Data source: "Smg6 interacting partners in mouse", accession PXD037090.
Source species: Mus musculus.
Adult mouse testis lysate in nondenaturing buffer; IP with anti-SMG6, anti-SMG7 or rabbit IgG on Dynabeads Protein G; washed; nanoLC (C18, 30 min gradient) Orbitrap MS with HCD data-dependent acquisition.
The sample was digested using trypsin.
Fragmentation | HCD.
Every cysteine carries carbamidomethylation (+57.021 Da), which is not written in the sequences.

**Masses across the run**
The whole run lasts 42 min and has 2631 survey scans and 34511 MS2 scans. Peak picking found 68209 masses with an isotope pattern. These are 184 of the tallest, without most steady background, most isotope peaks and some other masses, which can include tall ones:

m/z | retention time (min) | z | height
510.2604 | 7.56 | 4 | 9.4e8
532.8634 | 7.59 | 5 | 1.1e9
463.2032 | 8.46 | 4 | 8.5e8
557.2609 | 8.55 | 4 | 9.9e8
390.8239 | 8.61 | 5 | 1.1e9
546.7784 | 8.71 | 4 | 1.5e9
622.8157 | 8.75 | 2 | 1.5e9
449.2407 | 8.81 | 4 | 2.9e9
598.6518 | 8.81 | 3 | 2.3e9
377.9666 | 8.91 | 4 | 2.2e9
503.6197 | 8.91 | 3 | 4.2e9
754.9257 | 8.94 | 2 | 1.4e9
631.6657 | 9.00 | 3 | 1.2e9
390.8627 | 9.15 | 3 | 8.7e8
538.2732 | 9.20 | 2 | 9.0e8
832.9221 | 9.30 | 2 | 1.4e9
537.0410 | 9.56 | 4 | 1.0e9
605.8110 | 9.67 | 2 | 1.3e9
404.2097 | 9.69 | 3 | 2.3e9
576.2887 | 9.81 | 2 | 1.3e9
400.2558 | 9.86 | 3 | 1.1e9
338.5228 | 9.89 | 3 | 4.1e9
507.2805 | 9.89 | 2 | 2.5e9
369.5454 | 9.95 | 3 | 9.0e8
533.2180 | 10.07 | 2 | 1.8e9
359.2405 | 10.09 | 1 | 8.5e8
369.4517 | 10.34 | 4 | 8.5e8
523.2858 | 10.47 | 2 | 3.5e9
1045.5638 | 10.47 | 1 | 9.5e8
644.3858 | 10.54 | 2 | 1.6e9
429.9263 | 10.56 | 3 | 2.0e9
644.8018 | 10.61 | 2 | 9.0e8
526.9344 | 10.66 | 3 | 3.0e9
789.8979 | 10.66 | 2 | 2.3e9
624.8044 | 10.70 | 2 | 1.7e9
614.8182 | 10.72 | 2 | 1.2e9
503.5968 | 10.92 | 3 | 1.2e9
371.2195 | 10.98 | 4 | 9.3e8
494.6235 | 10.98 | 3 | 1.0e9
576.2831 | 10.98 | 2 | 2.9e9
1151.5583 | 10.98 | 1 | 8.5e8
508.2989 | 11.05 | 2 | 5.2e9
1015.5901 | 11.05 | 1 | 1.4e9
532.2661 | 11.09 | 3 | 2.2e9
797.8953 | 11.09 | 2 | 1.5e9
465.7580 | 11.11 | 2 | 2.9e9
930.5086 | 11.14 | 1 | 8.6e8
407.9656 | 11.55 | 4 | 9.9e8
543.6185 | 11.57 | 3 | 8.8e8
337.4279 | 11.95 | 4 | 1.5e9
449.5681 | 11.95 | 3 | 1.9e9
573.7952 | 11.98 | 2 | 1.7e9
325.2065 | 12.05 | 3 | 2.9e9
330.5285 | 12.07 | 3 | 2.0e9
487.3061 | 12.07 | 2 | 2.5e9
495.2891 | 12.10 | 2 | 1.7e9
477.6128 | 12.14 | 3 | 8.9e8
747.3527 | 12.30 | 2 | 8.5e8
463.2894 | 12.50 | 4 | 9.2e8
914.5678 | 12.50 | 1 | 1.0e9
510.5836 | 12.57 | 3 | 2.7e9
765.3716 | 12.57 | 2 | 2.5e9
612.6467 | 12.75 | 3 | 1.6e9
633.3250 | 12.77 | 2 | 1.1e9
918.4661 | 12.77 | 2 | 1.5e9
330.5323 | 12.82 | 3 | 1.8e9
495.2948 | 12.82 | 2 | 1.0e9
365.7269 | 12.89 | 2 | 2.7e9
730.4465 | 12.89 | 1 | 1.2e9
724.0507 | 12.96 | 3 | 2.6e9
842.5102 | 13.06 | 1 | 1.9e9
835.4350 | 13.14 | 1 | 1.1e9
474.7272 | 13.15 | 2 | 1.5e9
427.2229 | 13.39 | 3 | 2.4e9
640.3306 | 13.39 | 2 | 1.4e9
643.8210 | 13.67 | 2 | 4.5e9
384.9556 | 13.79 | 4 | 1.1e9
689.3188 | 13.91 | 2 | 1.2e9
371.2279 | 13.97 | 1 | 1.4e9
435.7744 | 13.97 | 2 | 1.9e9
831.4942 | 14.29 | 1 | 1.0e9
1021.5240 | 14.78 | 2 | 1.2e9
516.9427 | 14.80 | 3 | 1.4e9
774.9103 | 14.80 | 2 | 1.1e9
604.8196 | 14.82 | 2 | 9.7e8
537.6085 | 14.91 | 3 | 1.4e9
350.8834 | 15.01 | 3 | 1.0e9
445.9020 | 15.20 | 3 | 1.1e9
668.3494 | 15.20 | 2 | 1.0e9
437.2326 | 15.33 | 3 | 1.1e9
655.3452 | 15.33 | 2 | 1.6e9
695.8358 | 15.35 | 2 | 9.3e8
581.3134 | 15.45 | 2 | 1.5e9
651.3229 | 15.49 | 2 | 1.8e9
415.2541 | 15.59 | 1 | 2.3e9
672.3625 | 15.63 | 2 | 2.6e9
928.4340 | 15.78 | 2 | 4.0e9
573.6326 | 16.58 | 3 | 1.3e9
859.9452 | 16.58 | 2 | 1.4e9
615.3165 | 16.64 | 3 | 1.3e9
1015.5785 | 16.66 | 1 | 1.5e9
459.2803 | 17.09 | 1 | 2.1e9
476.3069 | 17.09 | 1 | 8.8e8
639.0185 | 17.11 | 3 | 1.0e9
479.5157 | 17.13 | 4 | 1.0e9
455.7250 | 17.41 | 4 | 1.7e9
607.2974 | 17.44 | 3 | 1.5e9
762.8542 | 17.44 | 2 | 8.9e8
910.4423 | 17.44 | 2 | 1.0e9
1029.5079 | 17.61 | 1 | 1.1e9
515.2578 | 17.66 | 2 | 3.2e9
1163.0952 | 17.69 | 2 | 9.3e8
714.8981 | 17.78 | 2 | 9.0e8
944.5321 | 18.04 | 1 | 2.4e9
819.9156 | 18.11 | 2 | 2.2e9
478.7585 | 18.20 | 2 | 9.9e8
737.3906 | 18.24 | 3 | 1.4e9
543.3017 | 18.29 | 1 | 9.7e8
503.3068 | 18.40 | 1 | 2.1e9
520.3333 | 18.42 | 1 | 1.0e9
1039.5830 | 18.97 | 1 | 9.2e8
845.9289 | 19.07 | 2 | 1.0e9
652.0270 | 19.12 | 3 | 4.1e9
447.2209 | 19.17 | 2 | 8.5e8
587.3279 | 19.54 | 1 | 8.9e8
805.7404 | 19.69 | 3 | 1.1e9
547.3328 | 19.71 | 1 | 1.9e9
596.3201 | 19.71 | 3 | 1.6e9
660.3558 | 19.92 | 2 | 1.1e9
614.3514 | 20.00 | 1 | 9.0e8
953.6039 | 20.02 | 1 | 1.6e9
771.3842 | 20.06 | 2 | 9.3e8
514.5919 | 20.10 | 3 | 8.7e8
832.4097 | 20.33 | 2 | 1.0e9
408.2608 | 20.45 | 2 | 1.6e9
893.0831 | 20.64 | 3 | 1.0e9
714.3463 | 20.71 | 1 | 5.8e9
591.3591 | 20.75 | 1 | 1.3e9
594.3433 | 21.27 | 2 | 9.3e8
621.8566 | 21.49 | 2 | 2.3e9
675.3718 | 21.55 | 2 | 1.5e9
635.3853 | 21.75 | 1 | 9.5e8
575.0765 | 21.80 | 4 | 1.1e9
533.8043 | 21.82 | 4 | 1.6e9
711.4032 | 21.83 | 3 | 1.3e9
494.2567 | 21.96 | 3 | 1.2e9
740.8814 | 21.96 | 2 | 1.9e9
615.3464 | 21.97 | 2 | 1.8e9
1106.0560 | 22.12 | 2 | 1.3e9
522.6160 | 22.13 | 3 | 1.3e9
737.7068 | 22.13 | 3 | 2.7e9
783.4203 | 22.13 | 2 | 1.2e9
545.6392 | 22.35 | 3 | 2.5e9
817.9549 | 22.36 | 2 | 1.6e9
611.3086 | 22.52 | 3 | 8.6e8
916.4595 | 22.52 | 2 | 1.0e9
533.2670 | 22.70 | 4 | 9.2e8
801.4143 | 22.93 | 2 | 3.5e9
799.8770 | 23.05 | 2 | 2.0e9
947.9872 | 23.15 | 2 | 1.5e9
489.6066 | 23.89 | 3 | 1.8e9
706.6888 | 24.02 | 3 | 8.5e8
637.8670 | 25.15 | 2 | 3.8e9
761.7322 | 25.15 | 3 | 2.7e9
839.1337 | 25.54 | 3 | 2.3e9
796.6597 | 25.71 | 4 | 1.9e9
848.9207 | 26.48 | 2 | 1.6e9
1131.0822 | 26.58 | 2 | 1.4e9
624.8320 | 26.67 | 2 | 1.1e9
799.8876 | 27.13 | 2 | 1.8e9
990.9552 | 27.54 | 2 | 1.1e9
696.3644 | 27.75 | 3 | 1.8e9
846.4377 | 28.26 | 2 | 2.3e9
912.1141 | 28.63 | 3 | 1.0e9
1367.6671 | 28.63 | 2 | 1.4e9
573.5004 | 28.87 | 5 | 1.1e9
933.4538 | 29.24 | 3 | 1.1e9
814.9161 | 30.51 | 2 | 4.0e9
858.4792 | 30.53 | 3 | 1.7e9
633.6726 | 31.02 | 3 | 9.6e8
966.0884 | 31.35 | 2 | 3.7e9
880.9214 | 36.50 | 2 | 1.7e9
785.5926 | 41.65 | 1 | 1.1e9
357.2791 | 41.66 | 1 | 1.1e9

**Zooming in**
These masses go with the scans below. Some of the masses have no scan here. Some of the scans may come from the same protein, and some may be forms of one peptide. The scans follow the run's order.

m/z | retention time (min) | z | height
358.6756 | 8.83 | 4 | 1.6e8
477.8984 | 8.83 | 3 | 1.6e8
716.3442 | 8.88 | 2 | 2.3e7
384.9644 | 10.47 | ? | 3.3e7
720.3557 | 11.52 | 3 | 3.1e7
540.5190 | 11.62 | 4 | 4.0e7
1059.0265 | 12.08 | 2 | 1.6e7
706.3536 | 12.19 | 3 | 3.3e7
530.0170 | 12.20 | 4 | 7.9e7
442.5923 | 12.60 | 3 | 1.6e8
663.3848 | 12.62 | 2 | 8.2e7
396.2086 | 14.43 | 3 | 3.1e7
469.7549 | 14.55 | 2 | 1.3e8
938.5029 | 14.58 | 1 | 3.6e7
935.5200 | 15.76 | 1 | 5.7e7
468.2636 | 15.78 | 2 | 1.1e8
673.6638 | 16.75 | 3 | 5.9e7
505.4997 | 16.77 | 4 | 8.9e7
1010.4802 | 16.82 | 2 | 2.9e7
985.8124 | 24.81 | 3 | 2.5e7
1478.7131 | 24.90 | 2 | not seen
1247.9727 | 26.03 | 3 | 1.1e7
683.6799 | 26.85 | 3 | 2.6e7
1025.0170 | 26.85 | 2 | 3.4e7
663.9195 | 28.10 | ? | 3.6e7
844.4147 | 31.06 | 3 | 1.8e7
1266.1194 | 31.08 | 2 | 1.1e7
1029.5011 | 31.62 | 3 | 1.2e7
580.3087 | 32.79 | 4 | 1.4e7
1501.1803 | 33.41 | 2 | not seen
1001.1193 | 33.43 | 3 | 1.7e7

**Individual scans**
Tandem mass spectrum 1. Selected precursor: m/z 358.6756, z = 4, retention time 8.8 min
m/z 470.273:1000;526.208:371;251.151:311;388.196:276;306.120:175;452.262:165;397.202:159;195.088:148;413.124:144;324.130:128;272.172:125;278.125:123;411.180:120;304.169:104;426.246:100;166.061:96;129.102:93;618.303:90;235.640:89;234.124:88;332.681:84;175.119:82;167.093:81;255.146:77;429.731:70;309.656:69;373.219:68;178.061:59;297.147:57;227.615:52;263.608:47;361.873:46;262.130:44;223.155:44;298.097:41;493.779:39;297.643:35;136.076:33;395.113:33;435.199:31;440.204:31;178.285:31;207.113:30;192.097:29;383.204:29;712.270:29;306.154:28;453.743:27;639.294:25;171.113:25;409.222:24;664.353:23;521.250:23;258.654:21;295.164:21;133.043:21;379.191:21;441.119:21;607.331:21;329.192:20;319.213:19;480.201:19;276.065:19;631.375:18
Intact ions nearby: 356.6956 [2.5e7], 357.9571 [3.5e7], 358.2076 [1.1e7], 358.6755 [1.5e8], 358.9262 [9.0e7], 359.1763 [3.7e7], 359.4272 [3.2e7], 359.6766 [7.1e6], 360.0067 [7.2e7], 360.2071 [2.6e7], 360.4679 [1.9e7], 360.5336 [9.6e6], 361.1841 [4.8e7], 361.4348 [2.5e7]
Proposed sequence: IHCDLEGHPTPR, 99%
From: Transketolase-like protein 2 (Tktl2, Q9D4D4)
Fragment assignments: 175.119 = y1; 272.172 = y2; 373.219 = y3; 470.273 = y4; 235.640 = y4++; 607.331 = y5; 304.169 = y5++; 664.353 = y6; 332.681 = y6++; 397.202 = y7++; 453.743 = y8++; 440.204 = y11+++; 251.151 = b2; 411.180 = b3; 526.208 = b4; 263.608 = b4++; 639.294 = b5; 255.146 = y2-NH3; 452.262 = y4-H2O; 295.164 = y5-H2O++; 388.196 = y7-H2O++; 223.155 = a2; 167.093 = GH-CO internal; 195.088 = GH internal; 276.065 = CD internal; 298.097 = HC internal; 306.120 = EGH-H2O internal; 324.130 = EGH internal; 413.124 = HCD internal; 133.043 = imm C(cam)

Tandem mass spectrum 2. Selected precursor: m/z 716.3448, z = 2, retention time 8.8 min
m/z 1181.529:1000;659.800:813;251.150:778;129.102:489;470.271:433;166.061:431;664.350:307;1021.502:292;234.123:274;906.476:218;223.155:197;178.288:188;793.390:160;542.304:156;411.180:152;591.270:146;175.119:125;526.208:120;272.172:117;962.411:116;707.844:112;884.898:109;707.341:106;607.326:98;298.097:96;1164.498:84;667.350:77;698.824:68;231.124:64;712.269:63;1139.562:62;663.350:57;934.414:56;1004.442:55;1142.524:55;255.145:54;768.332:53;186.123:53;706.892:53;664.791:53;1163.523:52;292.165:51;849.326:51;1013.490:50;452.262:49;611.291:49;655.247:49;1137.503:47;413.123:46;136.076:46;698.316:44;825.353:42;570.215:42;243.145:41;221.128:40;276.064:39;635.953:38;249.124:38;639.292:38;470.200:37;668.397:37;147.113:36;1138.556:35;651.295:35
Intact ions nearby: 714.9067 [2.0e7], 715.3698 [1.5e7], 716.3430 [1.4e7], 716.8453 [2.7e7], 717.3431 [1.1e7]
The same neutral mass as scan 1, at another charge and at about the same time. Shared peaks include that scan's b3, b4, b5, y1, y2, y4, y5 and y6.
Proposed sequence: IHCDLEGHPTPR, 99%
From: Transketolase-like protein 2 (Tktl2, Q9D4D4)
Fragment assignments: 175.119 = y1; 272.172 = y2; 470.271 = y4; 607.326 = y5; 664.350 = y6; 793.390 = y7; 906.476 = y8; 1021.502 = y9; 1181.529 = y10; 591.270 = y10++; 659.800 = y11++; 251.150 = b2; 411.180 = b3; 526.208 = b4; 639.292 = b5; 768.332 = b6; 825.353 = b7; 962.411 = b8; 255.145 = y2-NH3; 452.262 = y4-H2O; 1163.523 = y10-H2O; 1164.498 = y10-NH3; 223.155 = a2; 611.291 = a5; 934.414 = a8; 707.341 = prec-H2O++; 276.064 = CD internal; 298.097 = HC internal; 413.123 = HCD internal; 707.844 = prec-H2O++ iso1

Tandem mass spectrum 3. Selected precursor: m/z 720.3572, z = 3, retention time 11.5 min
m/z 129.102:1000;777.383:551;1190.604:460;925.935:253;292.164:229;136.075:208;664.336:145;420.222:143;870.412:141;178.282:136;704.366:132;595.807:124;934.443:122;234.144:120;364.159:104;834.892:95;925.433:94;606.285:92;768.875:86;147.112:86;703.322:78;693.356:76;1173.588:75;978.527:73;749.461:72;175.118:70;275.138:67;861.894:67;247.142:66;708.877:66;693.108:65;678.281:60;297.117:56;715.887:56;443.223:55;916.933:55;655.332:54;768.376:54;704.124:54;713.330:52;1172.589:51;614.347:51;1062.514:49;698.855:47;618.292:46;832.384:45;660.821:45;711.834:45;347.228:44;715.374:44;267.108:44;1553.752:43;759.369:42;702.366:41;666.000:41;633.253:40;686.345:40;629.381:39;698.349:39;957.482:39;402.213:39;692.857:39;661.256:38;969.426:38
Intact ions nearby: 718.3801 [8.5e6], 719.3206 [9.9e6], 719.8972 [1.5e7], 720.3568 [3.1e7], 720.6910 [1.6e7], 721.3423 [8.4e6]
Proposed sequence: YKQADPEHPDNDRFVLSK, 99%
From: Transketolase-like protein 2 (Tktl2, Q9D4D4)
Fragment assignments: 147.112 = y1; 234.144 = y2; 347.228 = y3; 749.461 = y6; 978.527 = y8; 1190.604 = y10; 595.807 = y10++; 664.336 = y11++; 1553.752 = y13; 777.383 = y13++; 834.892 = y14++; 870.412 = y15++; 934.443 = y16++; 666.000 = y17+++; 292.164 = b2; 420.222 = b3; 606.285 = b5; 832.384 = b7; 969.426 = b8; 129.102 = y1-H2O; 1172.589 = y10-H2O; 1173.588 = y10-NH3; 655.332 = y11-H2O++; 768.376 = y13-H2O++; 768.875 = y13-NH3++; 861.894 = y15-NH3++; 925.433 = y16-H2O++; 925.935 = y16-NH3++; 275.138 = b2-NH3; 402.213 = b3-H2O; 247.142 = FV internal; 267.108 = EH internal; 364.159 = PEH internal; 443.223 = KQAD internal; 136.075 = imm Y

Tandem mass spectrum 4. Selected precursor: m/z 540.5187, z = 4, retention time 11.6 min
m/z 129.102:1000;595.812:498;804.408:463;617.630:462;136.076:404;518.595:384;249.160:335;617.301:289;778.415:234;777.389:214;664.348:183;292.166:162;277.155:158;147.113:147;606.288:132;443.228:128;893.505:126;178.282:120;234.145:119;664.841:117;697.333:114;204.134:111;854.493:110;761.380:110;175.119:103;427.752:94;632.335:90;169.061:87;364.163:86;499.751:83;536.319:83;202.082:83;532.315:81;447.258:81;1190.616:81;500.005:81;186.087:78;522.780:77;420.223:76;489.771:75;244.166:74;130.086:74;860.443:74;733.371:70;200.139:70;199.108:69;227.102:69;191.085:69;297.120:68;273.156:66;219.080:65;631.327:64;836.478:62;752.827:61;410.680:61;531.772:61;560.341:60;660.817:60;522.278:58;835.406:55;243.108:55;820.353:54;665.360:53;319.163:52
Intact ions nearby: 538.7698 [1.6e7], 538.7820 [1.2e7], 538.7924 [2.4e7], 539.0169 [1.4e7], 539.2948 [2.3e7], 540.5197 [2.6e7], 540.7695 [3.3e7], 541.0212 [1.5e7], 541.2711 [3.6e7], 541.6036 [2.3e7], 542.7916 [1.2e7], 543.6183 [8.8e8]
The same neutral mass as scan 3, in a different charge state and at about the same time. Recurring here: scan 3's b3, b5, y1, y2, y10, y10++, y11++ and y13++.
Proposed sequence: YKQADPEHPDNDRFVLSK, 90%
From: Transketolase-like protein 2 (Tktl2, Q9D4D4)
Fragment assignments: 147.113 = y1; 234.145 = y2; 489.771 = y8++; 1190.616 = y10; 595.812 = y10++; 664.348 = y11++; 443.228 = y11+++; 777.389 = y13++; 518.595 = y13+++; 499.751 = y17++++; 292.166 = b2; 420.223 = b3; 606.288 = b5; 129.102 = y1-H2O; 130.086 = y1-NH3; 364.163 = PEH internal; 447.258 = FVLS internal; 136.076 = imm Y; 500.005 = y17++++ iso1

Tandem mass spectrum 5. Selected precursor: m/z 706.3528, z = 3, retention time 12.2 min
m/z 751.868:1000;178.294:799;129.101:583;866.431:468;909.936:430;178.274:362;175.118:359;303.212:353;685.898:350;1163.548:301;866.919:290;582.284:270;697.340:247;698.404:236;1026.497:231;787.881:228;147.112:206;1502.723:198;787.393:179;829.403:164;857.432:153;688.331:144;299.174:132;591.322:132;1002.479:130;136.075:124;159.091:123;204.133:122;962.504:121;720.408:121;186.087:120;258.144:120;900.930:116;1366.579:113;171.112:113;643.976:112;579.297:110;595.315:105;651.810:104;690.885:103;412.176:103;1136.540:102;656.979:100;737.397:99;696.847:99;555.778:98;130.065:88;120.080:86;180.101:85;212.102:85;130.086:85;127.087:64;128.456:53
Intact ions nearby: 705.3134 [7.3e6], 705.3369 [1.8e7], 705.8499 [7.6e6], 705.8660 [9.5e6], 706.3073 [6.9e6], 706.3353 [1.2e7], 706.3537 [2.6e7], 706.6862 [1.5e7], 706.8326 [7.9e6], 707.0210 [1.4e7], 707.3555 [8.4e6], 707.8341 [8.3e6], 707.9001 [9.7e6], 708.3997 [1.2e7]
Proposed sequence: LGQSGTAPLEHCTAVYEKR, 99%
From: Transketolase-like protein 2 (Tktl2, Q9D4D4)
Fragment assignments: 175.118 = y1; 303.212 = y2; 595.315 = y4; 1026.497 = y8; 1163.548 = y9; 582.284 = y9++; 1502.723 = y12; 751.868 = y12++; 787.393 = y13++; 866.431 = y15++; 909.936 = y16++; 1002.479 = y18++; 171.112 = b2; 299.174 = b3; 829.403 = y14-NH3++; 857.432 = y15-H2O++; 900.930 = y16-H2O++; 186.087 = GQ internal; 258.144 = EK internal; 136.075 = imm Y

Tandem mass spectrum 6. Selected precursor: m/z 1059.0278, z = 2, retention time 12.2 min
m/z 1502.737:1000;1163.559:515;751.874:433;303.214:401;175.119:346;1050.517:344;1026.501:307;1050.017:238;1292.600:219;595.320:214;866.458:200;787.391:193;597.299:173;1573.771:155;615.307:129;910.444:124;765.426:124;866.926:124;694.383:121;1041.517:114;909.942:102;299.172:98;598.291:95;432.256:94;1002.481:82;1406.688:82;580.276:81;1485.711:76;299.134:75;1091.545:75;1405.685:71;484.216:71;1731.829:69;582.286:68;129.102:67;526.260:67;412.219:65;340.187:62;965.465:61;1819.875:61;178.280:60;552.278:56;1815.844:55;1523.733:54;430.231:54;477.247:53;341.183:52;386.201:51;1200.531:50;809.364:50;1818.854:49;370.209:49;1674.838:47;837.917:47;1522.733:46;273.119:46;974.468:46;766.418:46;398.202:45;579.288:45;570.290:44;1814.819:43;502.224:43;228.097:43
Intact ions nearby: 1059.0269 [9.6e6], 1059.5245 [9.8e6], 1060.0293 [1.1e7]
Same neutral mass as scan 5, in a different charge state and at about the same time. Recurring here: that scan's y8, y9, y9++, y12, y12++, y13++, y16++ and y18++.
Proposed sequence: LGQSGTAPLEHCTAVYEKR, 99%
From: Transketolase-like protein 2 (Tktl2, Q9D4D4)
Fragment assignments: 175.119 = y1; 303.214 = y2; 432.256 = y3; 595.320 = y4; 694.383 = y5; 765.426 = y6; 866.458 = y7; 1026.501 = y8; 1163.559 = y9; 582.286 = y9++; 1292.600 = y10; 1405.685 = y11; 1502.737 = y12; 751.874 = y12++; 1573.771 = y13; 787.391 = y13++; 1674.838 = y14; 837.917 = y14++; 1731.829 = y15; 1818.854 = y16; 909.942 = y16++; 1002.481 = y18++; 299.172 = b3; 386.201 = b4; 615.307 = b7; 1091.545 = b11; 1522.733 = b15; 1814.819 = b17; 1485.711 = y12-NH3; 965.465 = y17-NH3++; 526.260 = b6-H2O; 597.299 = b7-H2O; 1050.017 = prec-H2O++; 1050.517 = prec-NH3++; 273.119 = GQS internal; 340.187 = PLE internal; 477.247 = PLEH internal; 910.444 = y16++ iso1; 1406.688 = y11 iso1; 1523.733 = b15 iso1

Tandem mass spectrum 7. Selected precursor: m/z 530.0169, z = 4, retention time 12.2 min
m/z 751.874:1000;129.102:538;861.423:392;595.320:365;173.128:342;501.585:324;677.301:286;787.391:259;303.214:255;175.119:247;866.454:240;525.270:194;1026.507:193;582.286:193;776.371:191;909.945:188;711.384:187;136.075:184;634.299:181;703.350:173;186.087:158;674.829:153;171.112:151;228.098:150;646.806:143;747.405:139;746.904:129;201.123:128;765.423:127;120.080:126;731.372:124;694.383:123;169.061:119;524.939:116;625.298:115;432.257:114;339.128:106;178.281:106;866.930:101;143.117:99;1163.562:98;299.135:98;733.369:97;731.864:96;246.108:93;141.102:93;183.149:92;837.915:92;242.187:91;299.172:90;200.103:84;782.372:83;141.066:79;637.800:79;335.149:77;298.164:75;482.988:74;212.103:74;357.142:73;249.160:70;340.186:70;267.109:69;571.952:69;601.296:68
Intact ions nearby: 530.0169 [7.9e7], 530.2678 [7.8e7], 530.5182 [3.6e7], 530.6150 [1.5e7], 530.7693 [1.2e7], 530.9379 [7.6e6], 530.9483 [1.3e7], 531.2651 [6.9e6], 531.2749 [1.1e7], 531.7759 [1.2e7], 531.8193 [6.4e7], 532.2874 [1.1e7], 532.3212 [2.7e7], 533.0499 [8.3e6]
The same neutral mass as scan 5, in a different charge state and at about the same time. The peaks in common include scan 5's y2, y4, y8, y9, y9++, y12++, y13++ and y16++.
Proposed sequence: LGQSGTAPLEHCTAVYEKR, 99%
From: Transketolase-like protein 2 (Tktl2, Q9D4D4)
Fragment assignments: 175.119 = y1; 303.214 = y2; 432.257 = y3; 595.320 = y4; 298.164 = y4++; 694.383 = y5; 765.423 = y6; 1026.507 = y8; 1163.562 = y9; 582.286 = y9++; 646.806 = y10++; 703.350 = y11++; 751.874 = y12++; 501.585 = y12+++; 787.391 = y13++; 525.270 = y13+++; 837.915 = y14++; 909.945 = y16++; 171.112 = b2; 299.172 = b3; 637.800 = y10-H2O++; 143.117 = a2; 186.087 = GQ internal; 228.098 = SGT-H2O internal; 246.108 = SGT internal; 267.109 = EH internal; 340.186 = PLE internal; 136.075 = imm Y

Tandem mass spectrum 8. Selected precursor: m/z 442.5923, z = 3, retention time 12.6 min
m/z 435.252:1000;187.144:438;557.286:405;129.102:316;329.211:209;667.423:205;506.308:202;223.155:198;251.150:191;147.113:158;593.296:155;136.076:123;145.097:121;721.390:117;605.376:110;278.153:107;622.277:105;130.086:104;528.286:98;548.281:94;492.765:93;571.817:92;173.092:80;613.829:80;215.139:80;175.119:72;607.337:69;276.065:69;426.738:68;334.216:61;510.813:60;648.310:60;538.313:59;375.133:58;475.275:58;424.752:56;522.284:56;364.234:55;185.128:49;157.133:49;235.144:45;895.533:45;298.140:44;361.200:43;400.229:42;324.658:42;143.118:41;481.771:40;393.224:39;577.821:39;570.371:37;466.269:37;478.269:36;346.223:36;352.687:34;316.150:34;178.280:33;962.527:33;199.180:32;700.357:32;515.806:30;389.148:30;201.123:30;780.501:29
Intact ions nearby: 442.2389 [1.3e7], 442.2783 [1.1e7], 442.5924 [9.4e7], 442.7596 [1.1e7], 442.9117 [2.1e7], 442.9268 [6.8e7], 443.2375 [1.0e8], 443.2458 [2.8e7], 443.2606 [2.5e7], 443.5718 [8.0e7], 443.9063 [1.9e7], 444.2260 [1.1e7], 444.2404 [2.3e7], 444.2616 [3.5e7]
Proposed sequence: HIIAAVKDTVMK, 99%
From: Transketolase-like protein 2 (Tktl2, Q9D4D4)
Fragment assignments: 147.113 = y1; 278.153 = y2; 478.269 = y4; 593.296 = y5; 721.390 = y6; 361.200 = y6++; 962.527 = y9; 481.771 = y9++; 538.313 = y10++; 251.150 = b2; 364.234 = b3; 506.308 = b5; 605.376 = b6; 424.752 = b8++; 475.275 = b9++; 129.102 = y1-H2O; 130.086 = y1-NH3; 352.687 = y6-NH3++; 346.223 = b3-H2O; 466.269 = b9-H2O++; 515.806 = b10-H2O++; 223.155 = a2; 298.140 = DTV-H2O internal; 316.150 = DTV internal

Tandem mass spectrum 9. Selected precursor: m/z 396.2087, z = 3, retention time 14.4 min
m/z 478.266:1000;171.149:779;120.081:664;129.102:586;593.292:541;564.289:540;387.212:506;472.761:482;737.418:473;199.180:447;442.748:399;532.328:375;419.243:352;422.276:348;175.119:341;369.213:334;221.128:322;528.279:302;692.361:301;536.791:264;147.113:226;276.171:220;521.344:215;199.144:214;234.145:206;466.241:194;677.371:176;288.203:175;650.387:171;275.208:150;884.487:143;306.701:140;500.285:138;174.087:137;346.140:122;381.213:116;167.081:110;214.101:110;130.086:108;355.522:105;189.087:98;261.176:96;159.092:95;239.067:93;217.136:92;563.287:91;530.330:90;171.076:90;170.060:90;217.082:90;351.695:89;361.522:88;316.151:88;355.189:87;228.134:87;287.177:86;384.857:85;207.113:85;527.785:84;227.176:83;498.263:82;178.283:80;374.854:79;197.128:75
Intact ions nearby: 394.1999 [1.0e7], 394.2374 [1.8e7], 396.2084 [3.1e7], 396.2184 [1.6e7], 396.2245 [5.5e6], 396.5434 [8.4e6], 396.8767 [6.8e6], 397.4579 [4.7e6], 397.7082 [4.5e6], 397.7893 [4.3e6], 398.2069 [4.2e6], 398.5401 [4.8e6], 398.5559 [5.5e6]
Proposed sequence: NSTFSEVFKK, 99%
From: Transketolase-like protein 2 (Tktl2, Q9D4D4)
Fragment assignments: 147.113 = y1; 275.208 = y2; 422.276 = y3; 521.344 = y4; 261.176 = y4++; 650.387 = y5; 737.418 = y6; 369.213 = y6++; 884.487 = y7; 442.748 = y7++; 536.791 = y9++; 129.102 = y1-H2O; 130.086 = y1-NH3; 527.785 = y9-H2O++; 528.279 = y9-NH3++; 174.087 = a2; 316.151 = SEV internal; 120.081 = imm F

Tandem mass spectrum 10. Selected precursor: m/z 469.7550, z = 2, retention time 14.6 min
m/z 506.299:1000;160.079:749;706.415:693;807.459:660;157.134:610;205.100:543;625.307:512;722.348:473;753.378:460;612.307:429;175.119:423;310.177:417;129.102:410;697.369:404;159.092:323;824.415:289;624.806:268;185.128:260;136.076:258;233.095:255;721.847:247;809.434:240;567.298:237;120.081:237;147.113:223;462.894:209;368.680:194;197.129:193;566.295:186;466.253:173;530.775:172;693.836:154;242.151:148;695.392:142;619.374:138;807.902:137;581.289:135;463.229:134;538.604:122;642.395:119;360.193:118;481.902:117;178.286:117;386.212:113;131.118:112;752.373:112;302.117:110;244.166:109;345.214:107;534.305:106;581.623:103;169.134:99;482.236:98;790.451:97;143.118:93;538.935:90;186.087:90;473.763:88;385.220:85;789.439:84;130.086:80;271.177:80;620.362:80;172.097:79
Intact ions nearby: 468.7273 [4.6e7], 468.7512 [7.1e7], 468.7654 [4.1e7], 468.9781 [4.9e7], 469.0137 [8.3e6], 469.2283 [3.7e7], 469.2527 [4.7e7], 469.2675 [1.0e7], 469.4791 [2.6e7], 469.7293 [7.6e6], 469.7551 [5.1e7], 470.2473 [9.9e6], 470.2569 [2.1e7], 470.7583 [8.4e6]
Proposed sequence: MTSLPVYK, 99%
From: Transketolase-like protein 2 (Tktl2, Q9D4D4)
Fragment assignments: 147.113 = y1; 310.177 = y2; 506.299 = y4; 619.374 = y5; 706.415 = y6; 807.459 = y7; 233.095 = b2; 129.102 = y1-H2O; 130.086 = y1-NH3; 302.117 = b3-H2O; 205.100 = a2; 360.193 = PVY internal; 136.076 = imm Y

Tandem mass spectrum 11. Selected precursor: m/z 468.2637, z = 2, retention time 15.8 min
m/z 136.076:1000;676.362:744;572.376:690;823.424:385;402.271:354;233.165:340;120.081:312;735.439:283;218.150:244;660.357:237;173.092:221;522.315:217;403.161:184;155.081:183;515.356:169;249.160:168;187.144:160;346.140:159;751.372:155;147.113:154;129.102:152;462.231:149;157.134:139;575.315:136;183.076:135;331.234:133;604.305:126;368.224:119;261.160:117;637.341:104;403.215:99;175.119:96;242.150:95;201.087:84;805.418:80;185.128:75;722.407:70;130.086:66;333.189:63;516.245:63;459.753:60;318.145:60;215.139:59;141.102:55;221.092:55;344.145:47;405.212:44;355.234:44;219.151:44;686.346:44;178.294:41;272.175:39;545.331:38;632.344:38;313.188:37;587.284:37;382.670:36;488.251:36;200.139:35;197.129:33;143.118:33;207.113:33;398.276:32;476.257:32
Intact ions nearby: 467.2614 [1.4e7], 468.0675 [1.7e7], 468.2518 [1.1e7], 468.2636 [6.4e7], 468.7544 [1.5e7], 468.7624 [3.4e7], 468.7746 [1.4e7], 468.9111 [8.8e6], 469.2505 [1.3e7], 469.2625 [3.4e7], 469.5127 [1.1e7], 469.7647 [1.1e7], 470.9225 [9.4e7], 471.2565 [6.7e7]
Proposed sequence: EAYGLALAK, 99%
From: Transketolase-like protein 2 (Tktl2, Q9D4D4)
Fragment assignments: 147.113 = y1; 218.150 = y2; 331.234 = y3; 402.271 = y4; 515.356 = y5; 572.376 = y6; 735.439 = y7; 368.224 = y7++; 201.087 = b2; 129.102 = y1-H2O; 130.086 = y1-NH3; 200.139 = y2-H2O; 183.076 = b2-H2O; 346.140 = b3-H2O; 403.161 = b4-H2O; 516.245 = b5-H2O; 587.284 = b6-H2O; 173.092 = a2; 459.753 = prec-NH3++; 157.134 = LA-CO internal; 185.128 = LA internal; 221.092 = YG internal; 242.150 = GLA internal; 355.234 = GLAL internal; 405.212 = AYGL internal; 136.076 = imm Y; 219.151 = y2 iso1
Likely also present: IFTIESAR, 2+, precursor 468.76. Ions: 175.119 = y1; 261.160 = b2; 333.189 = y3; 462.231 = y4; 575.315 = y5; 676.362 = y6

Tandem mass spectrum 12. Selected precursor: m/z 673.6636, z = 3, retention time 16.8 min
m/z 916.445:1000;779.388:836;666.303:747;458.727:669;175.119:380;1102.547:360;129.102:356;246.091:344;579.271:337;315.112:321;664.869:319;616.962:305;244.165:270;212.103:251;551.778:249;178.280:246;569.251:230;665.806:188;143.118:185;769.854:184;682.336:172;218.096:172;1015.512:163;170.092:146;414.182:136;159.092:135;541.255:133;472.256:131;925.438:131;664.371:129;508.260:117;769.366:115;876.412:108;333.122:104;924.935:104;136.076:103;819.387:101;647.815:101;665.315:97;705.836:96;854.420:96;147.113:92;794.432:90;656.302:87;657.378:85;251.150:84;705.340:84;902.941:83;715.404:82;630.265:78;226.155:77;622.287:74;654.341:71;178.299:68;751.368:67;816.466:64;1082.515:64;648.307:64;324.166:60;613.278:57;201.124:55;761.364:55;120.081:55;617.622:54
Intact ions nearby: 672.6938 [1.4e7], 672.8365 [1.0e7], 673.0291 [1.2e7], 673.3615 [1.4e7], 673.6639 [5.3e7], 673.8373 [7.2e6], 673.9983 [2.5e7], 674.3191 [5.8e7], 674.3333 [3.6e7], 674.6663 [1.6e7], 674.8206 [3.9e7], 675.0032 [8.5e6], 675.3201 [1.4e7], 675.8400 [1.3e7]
Proposed sequence: GIPNVEDAENWHGKPMPK, 90%
From: Transketolase-like protein 2 (Tktl2, Q9D4D4)
Fragment assignments: 147.113 = y1; 244.165 = y2; 472.256 = y4; 657.378 = y6; 794.432 = y7; 647.815 = y11++; 705.340 = y12++; 769.854 = y13++; 819.387 = y14++; 876.412 = y15++; 924.935 = y16++; 616.962 = y16+++; 925.438 = b9; 129.102 = y1-H2O; 226.155 = y2-H2O; 143.118 = a2; 159.092 = imm W; 705.836 = y12++ iso1

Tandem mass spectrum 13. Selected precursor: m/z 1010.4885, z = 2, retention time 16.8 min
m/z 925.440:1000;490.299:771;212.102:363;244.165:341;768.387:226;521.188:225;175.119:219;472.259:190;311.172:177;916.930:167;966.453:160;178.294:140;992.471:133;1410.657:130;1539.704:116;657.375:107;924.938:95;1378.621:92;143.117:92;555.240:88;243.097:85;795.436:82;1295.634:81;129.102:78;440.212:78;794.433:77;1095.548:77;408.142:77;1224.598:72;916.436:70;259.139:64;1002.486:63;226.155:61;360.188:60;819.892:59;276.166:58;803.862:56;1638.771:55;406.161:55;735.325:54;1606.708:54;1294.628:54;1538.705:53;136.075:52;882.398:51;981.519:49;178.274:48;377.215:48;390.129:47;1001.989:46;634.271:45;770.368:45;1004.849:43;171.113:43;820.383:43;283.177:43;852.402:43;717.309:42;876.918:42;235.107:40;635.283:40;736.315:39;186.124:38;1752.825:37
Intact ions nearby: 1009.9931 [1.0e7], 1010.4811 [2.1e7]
Relative to scan 12, this peptide measures about 0.99 Da heavier. Recurring here: that scan's b9, y2, y4, y6 and y7. Moved by the same mass, divided by the ion's charge: that scan's y13++ to 770.368, y14++ to 819.892, y15++ to 876.918.
Proposed sequence: GIPNVEDAEN(+0.98)WHGKPMPK, 75%
From: Transketolase-like protein 2 (Tktl2, Q9D4D4), if the peptide is right
Fragment assignments: 244.165 = y2; 472.259 = y4; 657.375 = y6; 794.433 = y7; 1095.548 = y9; 1224.598 = y10; 1295.634 = y11; 1410.657 = y12; 1539.704 = y13; 770.368 = y13++; 1638.771 = y14; 819.892 = y14++; 1752.825 = y15; 876.918 = y15++; 171.113 = b2; 925.440 = b9; 129.102 = y1-H2O; 226.155 = y2-H2O; 916.436 = y16-H2O++; 916.930 = y16-NH3++; 143.117 = a2; 1001.989 = prec-NH3++; 283.177 = GKP internal; 311.172 = PNV internal; 1002.486 = prec-NH3++ iso1

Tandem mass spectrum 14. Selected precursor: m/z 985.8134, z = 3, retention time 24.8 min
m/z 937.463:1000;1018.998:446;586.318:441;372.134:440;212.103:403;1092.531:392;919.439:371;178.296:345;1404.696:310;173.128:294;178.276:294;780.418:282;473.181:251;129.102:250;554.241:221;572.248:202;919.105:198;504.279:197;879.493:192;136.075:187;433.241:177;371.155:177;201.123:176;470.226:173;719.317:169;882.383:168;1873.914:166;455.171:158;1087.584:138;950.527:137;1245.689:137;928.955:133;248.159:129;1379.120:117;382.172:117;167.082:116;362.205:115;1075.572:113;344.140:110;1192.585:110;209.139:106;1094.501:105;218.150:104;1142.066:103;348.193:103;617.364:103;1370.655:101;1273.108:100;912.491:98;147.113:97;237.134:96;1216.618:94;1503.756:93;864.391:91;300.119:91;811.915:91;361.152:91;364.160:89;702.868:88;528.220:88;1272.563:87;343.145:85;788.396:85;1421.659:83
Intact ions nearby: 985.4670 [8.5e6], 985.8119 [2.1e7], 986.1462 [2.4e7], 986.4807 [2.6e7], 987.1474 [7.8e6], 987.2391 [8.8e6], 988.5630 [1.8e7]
Proposed sequence: SIPNCTVFYPSDAVSTEHAVYLAANTK, 99%
From: Transketolase-like protein 2 (Tktl2, Q9D4D4)
Fragment assignments: 147.113 = y1; 248.159 = y2; 362.205 = y3; 433.241 = y4; 504.279 = y5; 617.364 = y6; 780.418 = y7; 879.493 = y8; 950.527 = y9; 1087.584 = y10; 1216.618 = y11; 1404.696 = y13; 702.868 = y13++; 1503.756 = y14; 1873.914 = y18; 937.463 = y18++; 1018.998 = y19++; 1092.531 = y20++; 1142.066 = y21++; 1192.585 = y22++; 919.105 = y25+++; 201.123 = b2; 572.248 = b5; 919.439 = b8; 129.102 = y1-H2O; 928.955 = y18-NH3++; 554.241 = b5-H2O; 173.128 = a2; 212.103 = PN internal; 300.119 = PSD internal; 343.145 = CTV-H2O internal; 348.193 = TVF internal; 361.152 = CTV internal; 371.155 = PSDA internal; 372.134 = PNC internal; 470.226 = PSDAV internal; 473.181 = PNCT internal; 719.317 = PNCTVF internal; 136.075 = imm Y

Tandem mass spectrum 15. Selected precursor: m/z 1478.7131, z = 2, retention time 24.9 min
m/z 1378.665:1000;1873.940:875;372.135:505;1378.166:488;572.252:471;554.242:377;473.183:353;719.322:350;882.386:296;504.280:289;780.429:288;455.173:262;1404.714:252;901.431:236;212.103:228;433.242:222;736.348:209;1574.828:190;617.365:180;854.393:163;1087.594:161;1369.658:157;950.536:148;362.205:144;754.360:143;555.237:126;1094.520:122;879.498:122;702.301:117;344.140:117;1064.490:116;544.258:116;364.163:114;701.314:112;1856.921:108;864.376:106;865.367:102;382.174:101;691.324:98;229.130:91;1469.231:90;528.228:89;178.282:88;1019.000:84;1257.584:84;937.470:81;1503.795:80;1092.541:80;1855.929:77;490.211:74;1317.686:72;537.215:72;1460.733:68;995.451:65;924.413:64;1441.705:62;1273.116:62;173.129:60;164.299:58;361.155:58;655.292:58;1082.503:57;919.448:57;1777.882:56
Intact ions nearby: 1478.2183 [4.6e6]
Proposed sequence: SIPNCTVFYPSDAVSTEHAVYLAANTK as its M+1 isotope, 99%
From: Transketolase-like protein 2 (Tktl2, Q9D4D4)
Fragment assignments: 362.205 = y3; 433.242 = y4; 504.280 = y5; 617.365 = y6; 780.429 = y7; 879.498 = y8; 950.536 = y9; 1087.594 = y10; 1317.686 = y12; 1404.714 = y13; 1503.795 = y14; 1574.828 = y15; 1873.940 = y18; 937.470 = y18++; 1019.000 = y19++; 1092.541 = y20++; 1378.166 = y25++; 572.252 = b5; 1082.503 = b9; 1855.929 = y18-H2O; 1856.921 = y18-NH3; 1369.658 = y25-NH3++; 554.242 = b5-H2O; 655.292 = b6-H2O; 754.360 = b7-H2O; 901.431 = b8-H2O; 1064.490 = b9-H2O; 173.129 = a2; 544.258 = a5; 212.103 = PN internal; 361.155 = CTV internal; 372.135 = PNC internal; 473.183 = PNCT internal; 719.322 = PNCTVF internal; 1378.665 = y25++ iso1

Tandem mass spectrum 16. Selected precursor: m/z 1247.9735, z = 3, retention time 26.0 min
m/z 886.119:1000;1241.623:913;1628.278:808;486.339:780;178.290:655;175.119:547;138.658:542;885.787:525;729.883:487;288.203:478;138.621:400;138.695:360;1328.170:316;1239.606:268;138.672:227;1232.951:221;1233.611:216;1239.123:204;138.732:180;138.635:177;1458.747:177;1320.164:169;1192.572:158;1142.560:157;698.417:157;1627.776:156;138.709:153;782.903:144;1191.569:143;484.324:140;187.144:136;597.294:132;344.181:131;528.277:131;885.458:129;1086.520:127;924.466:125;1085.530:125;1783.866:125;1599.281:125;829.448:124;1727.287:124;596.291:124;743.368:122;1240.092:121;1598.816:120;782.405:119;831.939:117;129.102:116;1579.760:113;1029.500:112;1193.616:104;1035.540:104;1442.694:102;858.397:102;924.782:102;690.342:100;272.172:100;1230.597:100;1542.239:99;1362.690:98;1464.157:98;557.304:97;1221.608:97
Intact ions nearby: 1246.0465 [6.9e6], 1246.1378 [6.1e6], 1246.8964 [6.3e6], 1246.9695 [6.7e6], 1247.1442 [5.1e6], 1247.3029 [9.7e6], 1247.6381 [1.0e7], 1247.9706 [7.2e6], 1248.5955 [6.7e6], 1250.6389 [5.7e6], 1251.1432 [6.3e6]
Proposed sequence: ATGGQIITVEDHYREGGIGEAVCAAISREPDIVVR as its M+3 isotope, 60%
From: Transketolase-like protein 2 (Tktl2, Q9D4D4), if the peptide is right
Fragment assignments: 175.119 = y1; 486.339 = y4; 698.417 = y6; 528.277 = b6

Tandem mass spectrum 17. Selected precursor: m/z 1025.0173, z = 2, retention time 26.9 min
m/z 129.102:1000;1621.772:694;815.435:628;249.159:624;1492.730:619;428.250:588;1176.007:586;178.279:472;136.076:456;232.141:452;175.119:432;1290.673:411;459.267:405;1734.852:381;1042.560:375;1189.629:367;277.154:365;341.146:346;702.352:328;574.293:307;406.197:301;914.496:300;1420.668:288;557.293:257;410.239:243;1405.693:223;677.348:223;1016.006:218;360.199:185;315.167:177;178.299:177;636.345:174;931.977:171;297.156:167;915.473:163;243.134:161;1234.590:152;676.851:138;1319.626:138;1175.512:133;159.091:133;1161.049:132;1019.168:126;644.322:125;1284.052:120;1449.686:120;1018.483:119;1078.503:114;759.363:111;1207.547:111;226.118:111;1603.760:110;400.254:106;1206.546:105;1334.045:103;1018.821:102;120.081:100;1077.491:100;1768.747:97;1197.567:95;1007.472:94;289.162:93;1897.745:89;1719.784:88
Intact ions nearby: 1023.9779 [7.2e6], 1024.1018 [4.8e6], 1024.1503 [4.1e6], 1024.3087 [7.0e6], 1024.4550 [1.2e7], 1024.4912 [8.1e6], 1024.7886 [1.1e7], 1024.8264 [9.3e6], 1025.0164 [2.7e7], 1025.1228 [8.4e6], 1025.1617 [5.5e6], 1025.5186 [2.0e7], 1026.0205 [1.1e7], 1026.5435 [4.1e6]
Proposed sequence: DAKLESDTFQVLQDVANR, 99%
From: a variant or close relative of Transketolase-like protein 2 (Tktl2, Q9D4D4)
Fragment assignments: 175.119 = y1; 289.162 = y2; 360.199 = y3; 459.267 = y4; 574.293 = y5; 702.352 = y6; 815.435 = y7; 914.496 = y8; 1042.560 = y9; 1189.629 = y10; 1290.673 = y11; 1405.693 = y12; 1492.730 = y13; 1621.772 = y14; 1734.852 = y15; 931.977 = y16++; 315.167 = b3; 428.250 = b4; 557.293 = b5; 644.322 = b6; 759.363 = b7; 1007.472 = b9; 1234.590 = b11; 1603.760 = y14-H2O; 297.156 = b3-H2O; 410.239 = b4-H2O; 400.254 = a4; 1016.006 = prec-H2O++; 243.134 = LE internal; 120.081 = imm F

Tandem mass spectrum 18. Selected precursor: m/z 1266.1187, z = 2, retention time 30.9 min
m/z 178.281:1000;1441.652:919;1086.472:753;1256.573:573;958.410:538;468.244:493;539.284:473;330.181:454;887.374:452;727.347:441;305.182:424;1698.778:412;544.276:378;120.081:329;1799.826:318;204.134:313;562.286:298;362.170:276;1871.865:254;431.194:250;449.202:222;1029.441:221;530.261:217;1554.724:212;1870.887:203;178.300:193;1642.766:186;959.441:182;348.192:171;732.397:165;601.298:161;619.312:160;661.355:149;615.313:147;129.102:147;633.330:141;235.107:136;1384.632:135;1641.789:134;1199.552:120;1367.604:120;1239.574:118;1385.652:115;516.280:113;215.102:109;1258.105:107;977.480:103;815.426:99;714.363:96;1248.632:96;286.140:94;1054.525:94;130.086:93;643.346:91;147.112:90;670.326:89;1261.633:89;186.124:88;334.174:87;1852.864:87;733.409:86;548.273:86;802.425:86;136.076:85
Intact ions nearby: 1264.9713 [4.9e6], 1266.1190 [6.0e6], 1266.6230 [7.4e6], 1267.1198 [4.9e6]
Proposed sequence: LSFVDVATGSLGQGLGAACGMAYTGK, 99%
From: Transketolase-like protein 2 (Tktl2, Q9D4D4)
Fragment assignments: 147.112 = y1; 204.134 = y2; 305.182 = y3; 468.244 = y4; 539.284 = y5; 670.326 = y6; 727.347 = y7; 887.374 = y8; 958.410 = y9; 1029.441 = y10; 1086.472 = y11; 1199.552 = y12; 1256.573 = y13; 1384.632 = y14; 1441.652 = y15; 1554.724 = y16; 1641.789 = y17; 1698.778 = y18; 1799.826 = y19; 1870.887 = y20; 348.192 = b3; 562.286 = b5; 661.355 = b6; 732.397 = b7; 977.480 = b10; 129.102 = y1-H2O; 130.086 = y1-NH3; 186.124 = y2-H2O; 1367.604 = y14-NH3; 1852.864 = y20-H2O; 330.181 = b3-H2O; 544.276 = b5-H2O; 643.346 = b6-H2O; 815.426 = b8-H2O; 215.102 = VD internal; 235.107 = SF internal; 286.140 = DVA internal; 334.174 = SFV internal; 362.170 = FVD internal; 449.202 = SFVD internal; 120.081 = imm F; 136.076 = imm Y

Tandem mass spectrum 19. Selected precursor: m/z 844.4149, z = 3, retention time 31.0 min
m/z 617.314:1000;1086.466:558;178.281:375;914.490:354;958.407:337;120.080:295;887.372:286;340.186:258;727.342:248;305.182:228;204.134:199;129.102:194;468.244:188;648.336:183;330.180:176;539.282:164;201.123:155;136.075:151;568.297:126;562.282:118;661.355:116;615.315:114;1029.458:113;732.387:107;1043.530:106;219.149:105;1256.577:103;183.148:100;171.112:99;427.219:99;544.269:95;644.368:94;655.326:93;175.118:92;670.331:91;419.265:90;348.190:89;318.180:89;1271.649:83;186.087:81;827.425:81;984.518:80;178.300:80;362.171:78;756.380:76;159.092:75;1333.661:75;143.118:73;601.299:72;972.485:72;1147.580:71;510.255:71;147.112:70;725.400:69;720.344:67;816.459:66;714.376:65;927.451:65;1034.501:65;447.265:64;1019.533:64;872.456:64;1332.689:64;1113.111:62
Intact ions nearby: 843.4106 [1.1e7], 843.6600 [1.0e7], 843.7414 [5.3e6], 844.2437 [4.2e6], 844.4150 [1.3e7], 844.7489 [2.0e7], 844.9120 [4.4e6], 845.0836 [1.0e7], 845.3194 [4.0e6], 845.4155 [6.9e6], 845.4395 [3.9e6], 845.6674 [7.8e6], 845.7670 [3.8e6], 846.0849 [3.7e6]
The same neutral mass as scan 18, at another charge and at about the same time. Recurring here: that scan's y4, y5, y7, y8, y9, y10, y11 and y13.
Proposed sequence: LSFVDVATGSLGQGLGAACGMAYTGK, 99%
From: Transketolase-like protein 2 (Tktl2, Q9D4D4)
Fragment assignments: 147.112 = y1; 204.134 = y2; 305.182 = y3; 468.244 = y4; 539.282 = y5; 727.342 = y7; 887.372 = y8; 958.407 = y9; 1029.458 = y10; 1086.466 = y11; 1256.577 = y13; 201.123 = b2; 348.190 = b3; 447.265 = b4; 562.282 = b5; 661.355 = b6; 732.387 = b7; 1332.689 = b14; 129.102 = y1-H2O; 330.180 = b3-H2O; 544.269 = b5-H2O; 714.376 = b7-H2O; 872.456 = b9-H2O; 419.265 = a4; 143.118 = VA-CO internal; 171.112 = VA internal; 186.087 = GQ internal; 362.171 = FVD internal; 120.080 = imm F; 136.075 = imm Y

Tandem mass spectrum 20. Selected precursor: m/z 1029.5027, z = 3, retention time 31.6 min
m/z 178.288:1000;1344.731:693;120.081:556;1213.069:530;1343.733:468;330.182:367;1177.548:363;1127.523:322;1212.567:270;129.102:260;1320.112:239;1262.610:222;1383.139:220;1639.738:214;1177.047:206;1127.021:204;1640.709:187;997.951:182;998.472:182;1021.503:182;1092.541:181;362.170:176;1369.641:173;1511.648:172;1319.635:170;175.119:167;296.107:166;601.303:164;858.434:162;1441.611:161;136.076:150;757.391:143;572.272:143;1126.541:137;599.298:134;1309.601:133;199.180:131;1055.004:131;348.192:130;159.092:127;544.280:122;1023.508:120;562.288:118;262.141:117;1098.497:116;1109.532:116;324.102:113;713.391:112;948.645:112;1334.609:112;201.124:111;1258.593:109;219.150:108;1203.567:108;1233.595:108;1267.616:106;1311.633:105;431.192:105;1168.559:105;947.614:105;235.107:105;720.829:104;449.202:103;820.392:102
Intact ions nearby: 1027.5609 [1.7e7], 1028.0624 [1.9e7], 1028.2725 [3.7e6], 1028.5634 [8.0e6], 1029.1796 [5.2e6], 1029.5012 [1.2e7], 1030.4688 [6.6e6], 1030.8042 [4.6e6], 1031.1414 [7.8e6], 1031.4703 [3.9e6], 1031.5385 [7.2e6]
Proposed sequence: LSFVDVATGSLGQGLGAACGMAYTGKYFDK as its M+2 isotope, 50% or LSFVDVATGSLGQ(+0.98)GLGAACGMAYTGKYFDK as its M+1 isotope, 50%
The 1 Da shift has two readings: isotope or deamidation.
From: Transketolase-like protein 2 (Tktl2, Q9D4D4)
Fragment assignments under the best match: 262.141 = y2; 572.272 = y4; 757.391 = y6; 858.434 = y7; 1021.503 = y8; 1092.541 = y9; 720.829 = y12++; 1511.648 = y13; 1639.738 = y15; 997.951 = y19++; 1126.541 = y22++; 1177.047 = y23++; 1212.567 = y24++; 1319.635 = y26++; 201.124 = b2; 348.192 = b3; 562.288 = b5; 129.102 = y1-H2O; 1262.610 = y11-H2O; 1168.559 = y23-NH3++; 1203.567 = y24-H2O++; 330.182 = b3-H2O; 544.280 = b5-H2O; 362.170 = FVD internal; 449.202 = SFVD internal; 120.081 = imm F; 136.076 = imm Y; 1177.548 = y23++ iso1; 1213.069 = y24++ iso1

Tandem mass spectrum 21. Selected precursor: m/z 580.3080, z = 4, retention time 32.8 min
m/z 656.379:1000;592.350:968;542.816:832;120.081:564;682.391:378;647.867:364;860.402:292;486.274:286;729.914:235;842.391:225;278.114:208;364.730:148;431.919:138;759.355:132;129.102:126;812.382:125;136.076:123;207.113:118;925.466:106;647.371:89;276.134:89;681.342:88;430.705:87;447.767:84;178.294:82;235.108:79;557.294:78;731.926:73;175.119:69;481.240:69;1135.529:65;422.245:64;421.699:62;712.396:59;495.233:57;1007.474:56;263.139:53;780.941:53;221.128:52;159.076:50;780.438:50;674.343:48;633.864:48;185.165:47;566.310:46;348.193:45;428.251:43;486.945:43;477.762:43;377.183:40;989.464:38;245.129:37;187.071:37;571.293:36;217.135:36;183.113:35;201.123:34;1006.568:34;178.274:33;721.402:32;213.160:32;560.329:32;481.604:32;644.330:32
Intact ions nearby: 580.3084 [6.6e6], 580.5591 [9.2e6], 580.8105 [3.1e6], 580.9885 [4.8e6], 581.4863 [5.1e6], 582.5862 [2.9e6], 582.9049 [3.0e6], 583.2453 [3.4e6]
Compared with scan 17, the neutral mass is about 269.18 Da heavier. The peaks in common include that scan's b4, b5, b6, b7, b9 and y1.
Proposed sequence: DAKLESDTFQVLQDVANRLR, 99%
From: a variant or close relative of Transketolase-like protein 2 (Tktl2, Q9D4D4)
Fragment assignments: 175.119 = y1; 364.730 = y6++; 422.245 = y7++; 486.274 = y8++; 542.816 = y9++; 592.350 = y10++; 656.379 = y11++; 729.914 = y12++; 486.945 = y12+++; 780.438 = y13++; 187.071 = b2; 428.251 = b4; 557.294 = b5; 644.330 = b6; 759.355 = b7; 860.402 = b8; 430.705 = b8++; 1007.474 = b9; 1135.529 = b10; 674.343 = b12++; 477.762 = y8-NH3++; 647.371 = y11-H2O++; 647.867 = y11-NH3++; 721.402 = y12-NH3++; 842.391 = b8-H2O; 421.699 = b8-H2O++; 989.464 = b9-H2O; 495.233 = b9-H2O++; 159.076 = a2; 185.165 = VL-CO internal; 213.160 = VL internal; 276.134 = FQ internal; 377.183 = TFQ internal; 120.081 = imm F; 780.941 = y13++ iso1

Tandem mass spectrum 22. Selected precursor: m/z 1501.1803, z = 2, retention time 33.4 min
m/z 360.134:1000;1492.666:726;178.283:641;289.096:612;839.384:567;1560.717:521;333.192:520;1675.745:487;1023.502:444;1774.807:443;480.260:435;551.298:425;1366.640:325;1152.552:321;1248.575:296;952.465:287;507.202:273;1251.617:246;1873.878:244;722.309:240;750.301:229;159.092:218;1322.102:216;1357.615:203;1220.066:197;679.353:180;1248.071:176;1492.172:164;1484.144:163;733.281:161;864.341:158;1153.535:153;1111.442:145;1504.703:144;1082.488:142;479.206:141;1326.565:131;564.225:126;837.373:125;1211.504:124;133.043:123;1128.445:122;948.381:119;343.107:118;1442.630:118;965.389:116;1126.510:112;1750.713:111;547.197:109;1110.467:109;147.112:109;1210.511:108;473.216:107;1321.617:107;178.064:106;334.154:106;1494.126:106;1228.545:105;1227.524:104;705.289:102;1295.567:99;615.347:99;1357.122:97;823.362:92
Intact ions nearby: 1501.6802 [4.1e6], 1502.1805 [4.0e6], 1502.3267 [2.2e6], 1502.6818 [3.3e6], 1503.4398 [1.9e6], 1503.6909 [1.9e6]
Proposed sequence: CQAFGWNTYVVDGHDVEALCQAFWK, 99%
From: Transketolase-like protein 2 (Tktl2, Q9D4D4)
Fragment assignments: 147.112 = y1; 333.192 = y2; 480.260 = y3; 551.298 = y4; 679.353 = y5; 839.384 = y6; 952.465 = y7; 1023.502 = y8; 1152.552 = y9; 1251.617 = y10; 1366.640 = y11; 1560.717 = y13; 1675.745 = y14; 1774.807 = y15; 1873.878 = y16; 1126.510 = y19++; 1248.071 = y21++; 1321.617 = y22++; 1357.122 = y23++; 289.096 = b2; 360.134 = b3; 507.202 = b4; 564.225 = b5; 750.301 = b6; 864.341 = b7; 965.389 = b8; 1128.445 = b9; 1227.524 = b10; 1750.713 = b15; 343.107 = b3-NH3; 547.197 = b5-NH3; 733.281 = b6-NH3; 1111.442 = b9-NH3; 1210.511 = b10-NH3; 1326.565 = b23-NH3++; 133.043 = a1; 479.206 = a4; 722.309 = a6; 1492.172 = prec-H2O++; 1492.666 = prec-NH3++; 334.154 = FW internal; 473.216 = ALCQ internal; 159.092 = imm W; 1248.575 = y21++ iso1; 1357.615 = y23++ iso1

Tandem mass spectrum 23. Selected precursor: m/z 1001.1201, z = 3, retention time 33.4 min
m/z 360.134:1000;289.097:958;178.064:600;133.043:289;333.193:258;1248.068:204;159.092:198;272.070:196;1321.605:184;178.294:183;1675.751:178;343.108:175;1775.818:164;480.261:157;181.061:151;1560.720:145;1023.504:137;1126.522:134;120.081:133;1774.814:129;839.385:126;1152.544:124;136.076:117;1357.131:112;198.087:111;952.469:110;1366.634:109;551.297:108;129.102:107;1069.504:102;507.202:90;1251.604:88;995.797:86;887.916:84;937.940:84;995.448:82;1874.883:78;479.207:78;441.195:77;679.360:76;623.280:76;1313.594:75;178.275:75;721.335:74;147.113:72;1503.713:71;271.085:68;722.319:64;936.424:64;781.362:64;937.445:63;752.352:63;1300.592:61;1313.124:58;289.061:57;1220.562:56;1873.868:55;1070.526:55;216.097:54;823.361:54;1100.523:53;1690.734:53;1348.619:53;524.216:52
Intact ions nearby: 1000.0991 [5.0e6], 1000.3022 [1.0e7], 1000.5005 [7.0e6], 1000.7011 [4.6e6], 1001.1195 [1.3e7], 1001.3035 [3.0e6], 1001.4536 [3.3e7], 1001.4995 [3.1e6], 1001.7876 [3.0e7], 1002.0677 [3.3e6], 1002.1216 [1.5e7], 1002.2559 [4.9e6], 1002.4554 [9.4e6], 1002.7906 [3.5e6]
Same neutral mass as scan 22, at another charge and at about the same time. Shared peaks include that scan's y13, y14, y15, y16, y19++, y21++, y22++ and y23++.
Proposed sequence: CQAFGWNTYVVDGHDVEALCQAFWK, 99%
From: Transketolase-like protein 2 (Tktl2, Q9D4D4)
Fragment assignments: 147.113 = y1; 333.193 = y2; 480.261 = y3; 551.297 = y4; 679.360 = y5; 839.385 = y6; 952.469 = y7; 1023.504 = y8; 1152.544 = y9; 1251.604 = y10; 1366.634 = y11; 1503.713 = y12; 752.352 = y12++; 1560.720 = y13; 1675.751 = y14; 1774.814 = y15; 887.916 = y15++; 1873.868 = y16; 937.445 = y16++; 1069.504 = y18++; 1126.522 = y19++; 1248.068 = y21++; 1321.605 = y22++; 1357.131 = y23++; 289.097 = b2; 360.134 = b3; 507.202 = b4; 129.102 = y1-H2O; 1348.619 = y11-H2O; 271.085 = b2-H2O; 272.070 = b2-NH3; 343.108 = b3-NH3; 133.043 = a1; 479.207 = a4; 995.448 = prec-NH3+++; 198.087 = NT-H2O internal; 216.097 = NT internal; 120.081 = imm F; 136.076 = imm Y; 159.092 = imm W; 937.940 = y16++ iso1; 1775.818 = y15 iso1; 1874.883 = y16 iso1

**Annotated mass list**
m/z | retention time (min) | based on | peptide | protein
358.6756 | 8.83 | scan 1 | IHCDLEGHPTPR | Tktl2
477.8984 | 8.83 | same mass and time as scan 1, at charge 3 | IHCDLEGHPTPR | Tktl2
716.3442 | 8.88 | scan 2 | IHCDLEGHPTPR | Tktl2
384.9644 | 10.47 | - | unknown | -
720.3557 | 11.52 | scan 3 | YKQADPEHPDNDRFVLSK | Tktl2
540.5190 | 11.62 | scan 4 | YKQADPEHPDNDRFVLSK | Tktl2
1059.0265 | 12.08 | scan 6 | LGQSGTAPLEHCTAVYEKR | Tktl2
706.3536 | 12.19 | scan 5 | LGQSGTAPLEHCTAVYEKR | Tktl2
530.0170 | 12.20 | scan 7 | LGQSGTAPLEHCTAVYEKR | Tktl2
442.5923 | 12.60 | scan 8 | HIIAAVKDTVMK | Tktl2
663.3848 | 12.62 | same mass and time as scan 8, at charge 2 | HIIAAVKDTVMK | Tktl2
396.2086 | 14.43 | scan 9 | NSTFSEVFKK | Tktl2
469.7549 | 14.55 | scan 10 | MTSLPVYK | Tktl2
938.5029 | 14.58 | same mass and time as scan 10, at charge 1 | MTSLPVYK | Tktl2
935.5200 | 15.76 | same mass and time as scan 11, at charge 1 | EAYGLALAK | Tktl2
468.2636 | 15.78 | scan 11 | EAYGLALAK | Tktl2
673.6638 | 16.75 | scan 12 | GIPNVEDAENWHGKPMPK | Tktl2
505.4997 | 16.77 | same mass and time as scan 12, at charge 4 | GIPNVEDAENWHGKPMPK | Tktl2
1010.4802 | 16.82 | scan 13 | GIPNVEDAEN(+0.98)WHGKPMPK (uncertain) | Tktl2, if the peptide is right
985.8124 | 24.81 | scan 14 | SIPNCTVFYPSDAVSTEHAVYLAANTK | Tktl2
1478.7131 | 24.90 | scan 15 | SIPNCTVFYPSDAVSTEHAVYLAANTK as its M+1 isotope | Tktl2
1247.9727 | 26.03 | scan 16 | ATGGQIITVEDHYREGGIGEAVCAAISREPDIVVR as its M+3 isotope (uncertain) | Tktl2, if the peptide is right
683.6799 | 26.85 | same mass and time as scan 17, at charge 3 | DAKLESDTFQVLQDVANR | a variant or close relative of Tktl2
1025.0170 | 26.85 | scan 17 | DAKLESDTFQVLQDVANR | a variant or close relative of Tktl2
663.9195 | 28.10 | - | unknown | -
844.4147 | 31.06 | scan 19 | LSFVDVATGSLGQGLGAACGMAYTGK | Tktl2
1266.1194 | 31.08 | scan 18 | LSFVDVATGSLGQGLGAACGMAYTGK | Tktl2
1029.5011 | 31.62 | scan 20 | LSFVDVATGSLGQGLGAACGMAYTGKYFDK as its M+2 isotope (uncertain) | Tktl2
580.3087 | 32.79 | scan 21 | DAKLESDTFQVLQDVANRLR | a variant or close relative of Tktl2
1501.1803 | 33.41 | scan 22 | CQAFGWNTYVVDGHDVEALCQAFWK | Tktl2
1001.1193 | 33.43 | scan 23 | CQAFGWNTYVVDGHDVEALCQAFWK | Tktl2

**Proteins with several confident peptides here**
- Scans 1, 2, 3, 4, 5, 6, 7, 8, 9, 10, 11, 12, 14, 15, 17, 18, 19, 20, 21, 22 and 23: 14 peptides of Transketolase-like protein 2 (Tktl2, Q9D4D4) or of its close relatives. Scans 13 and 16 may belong here too.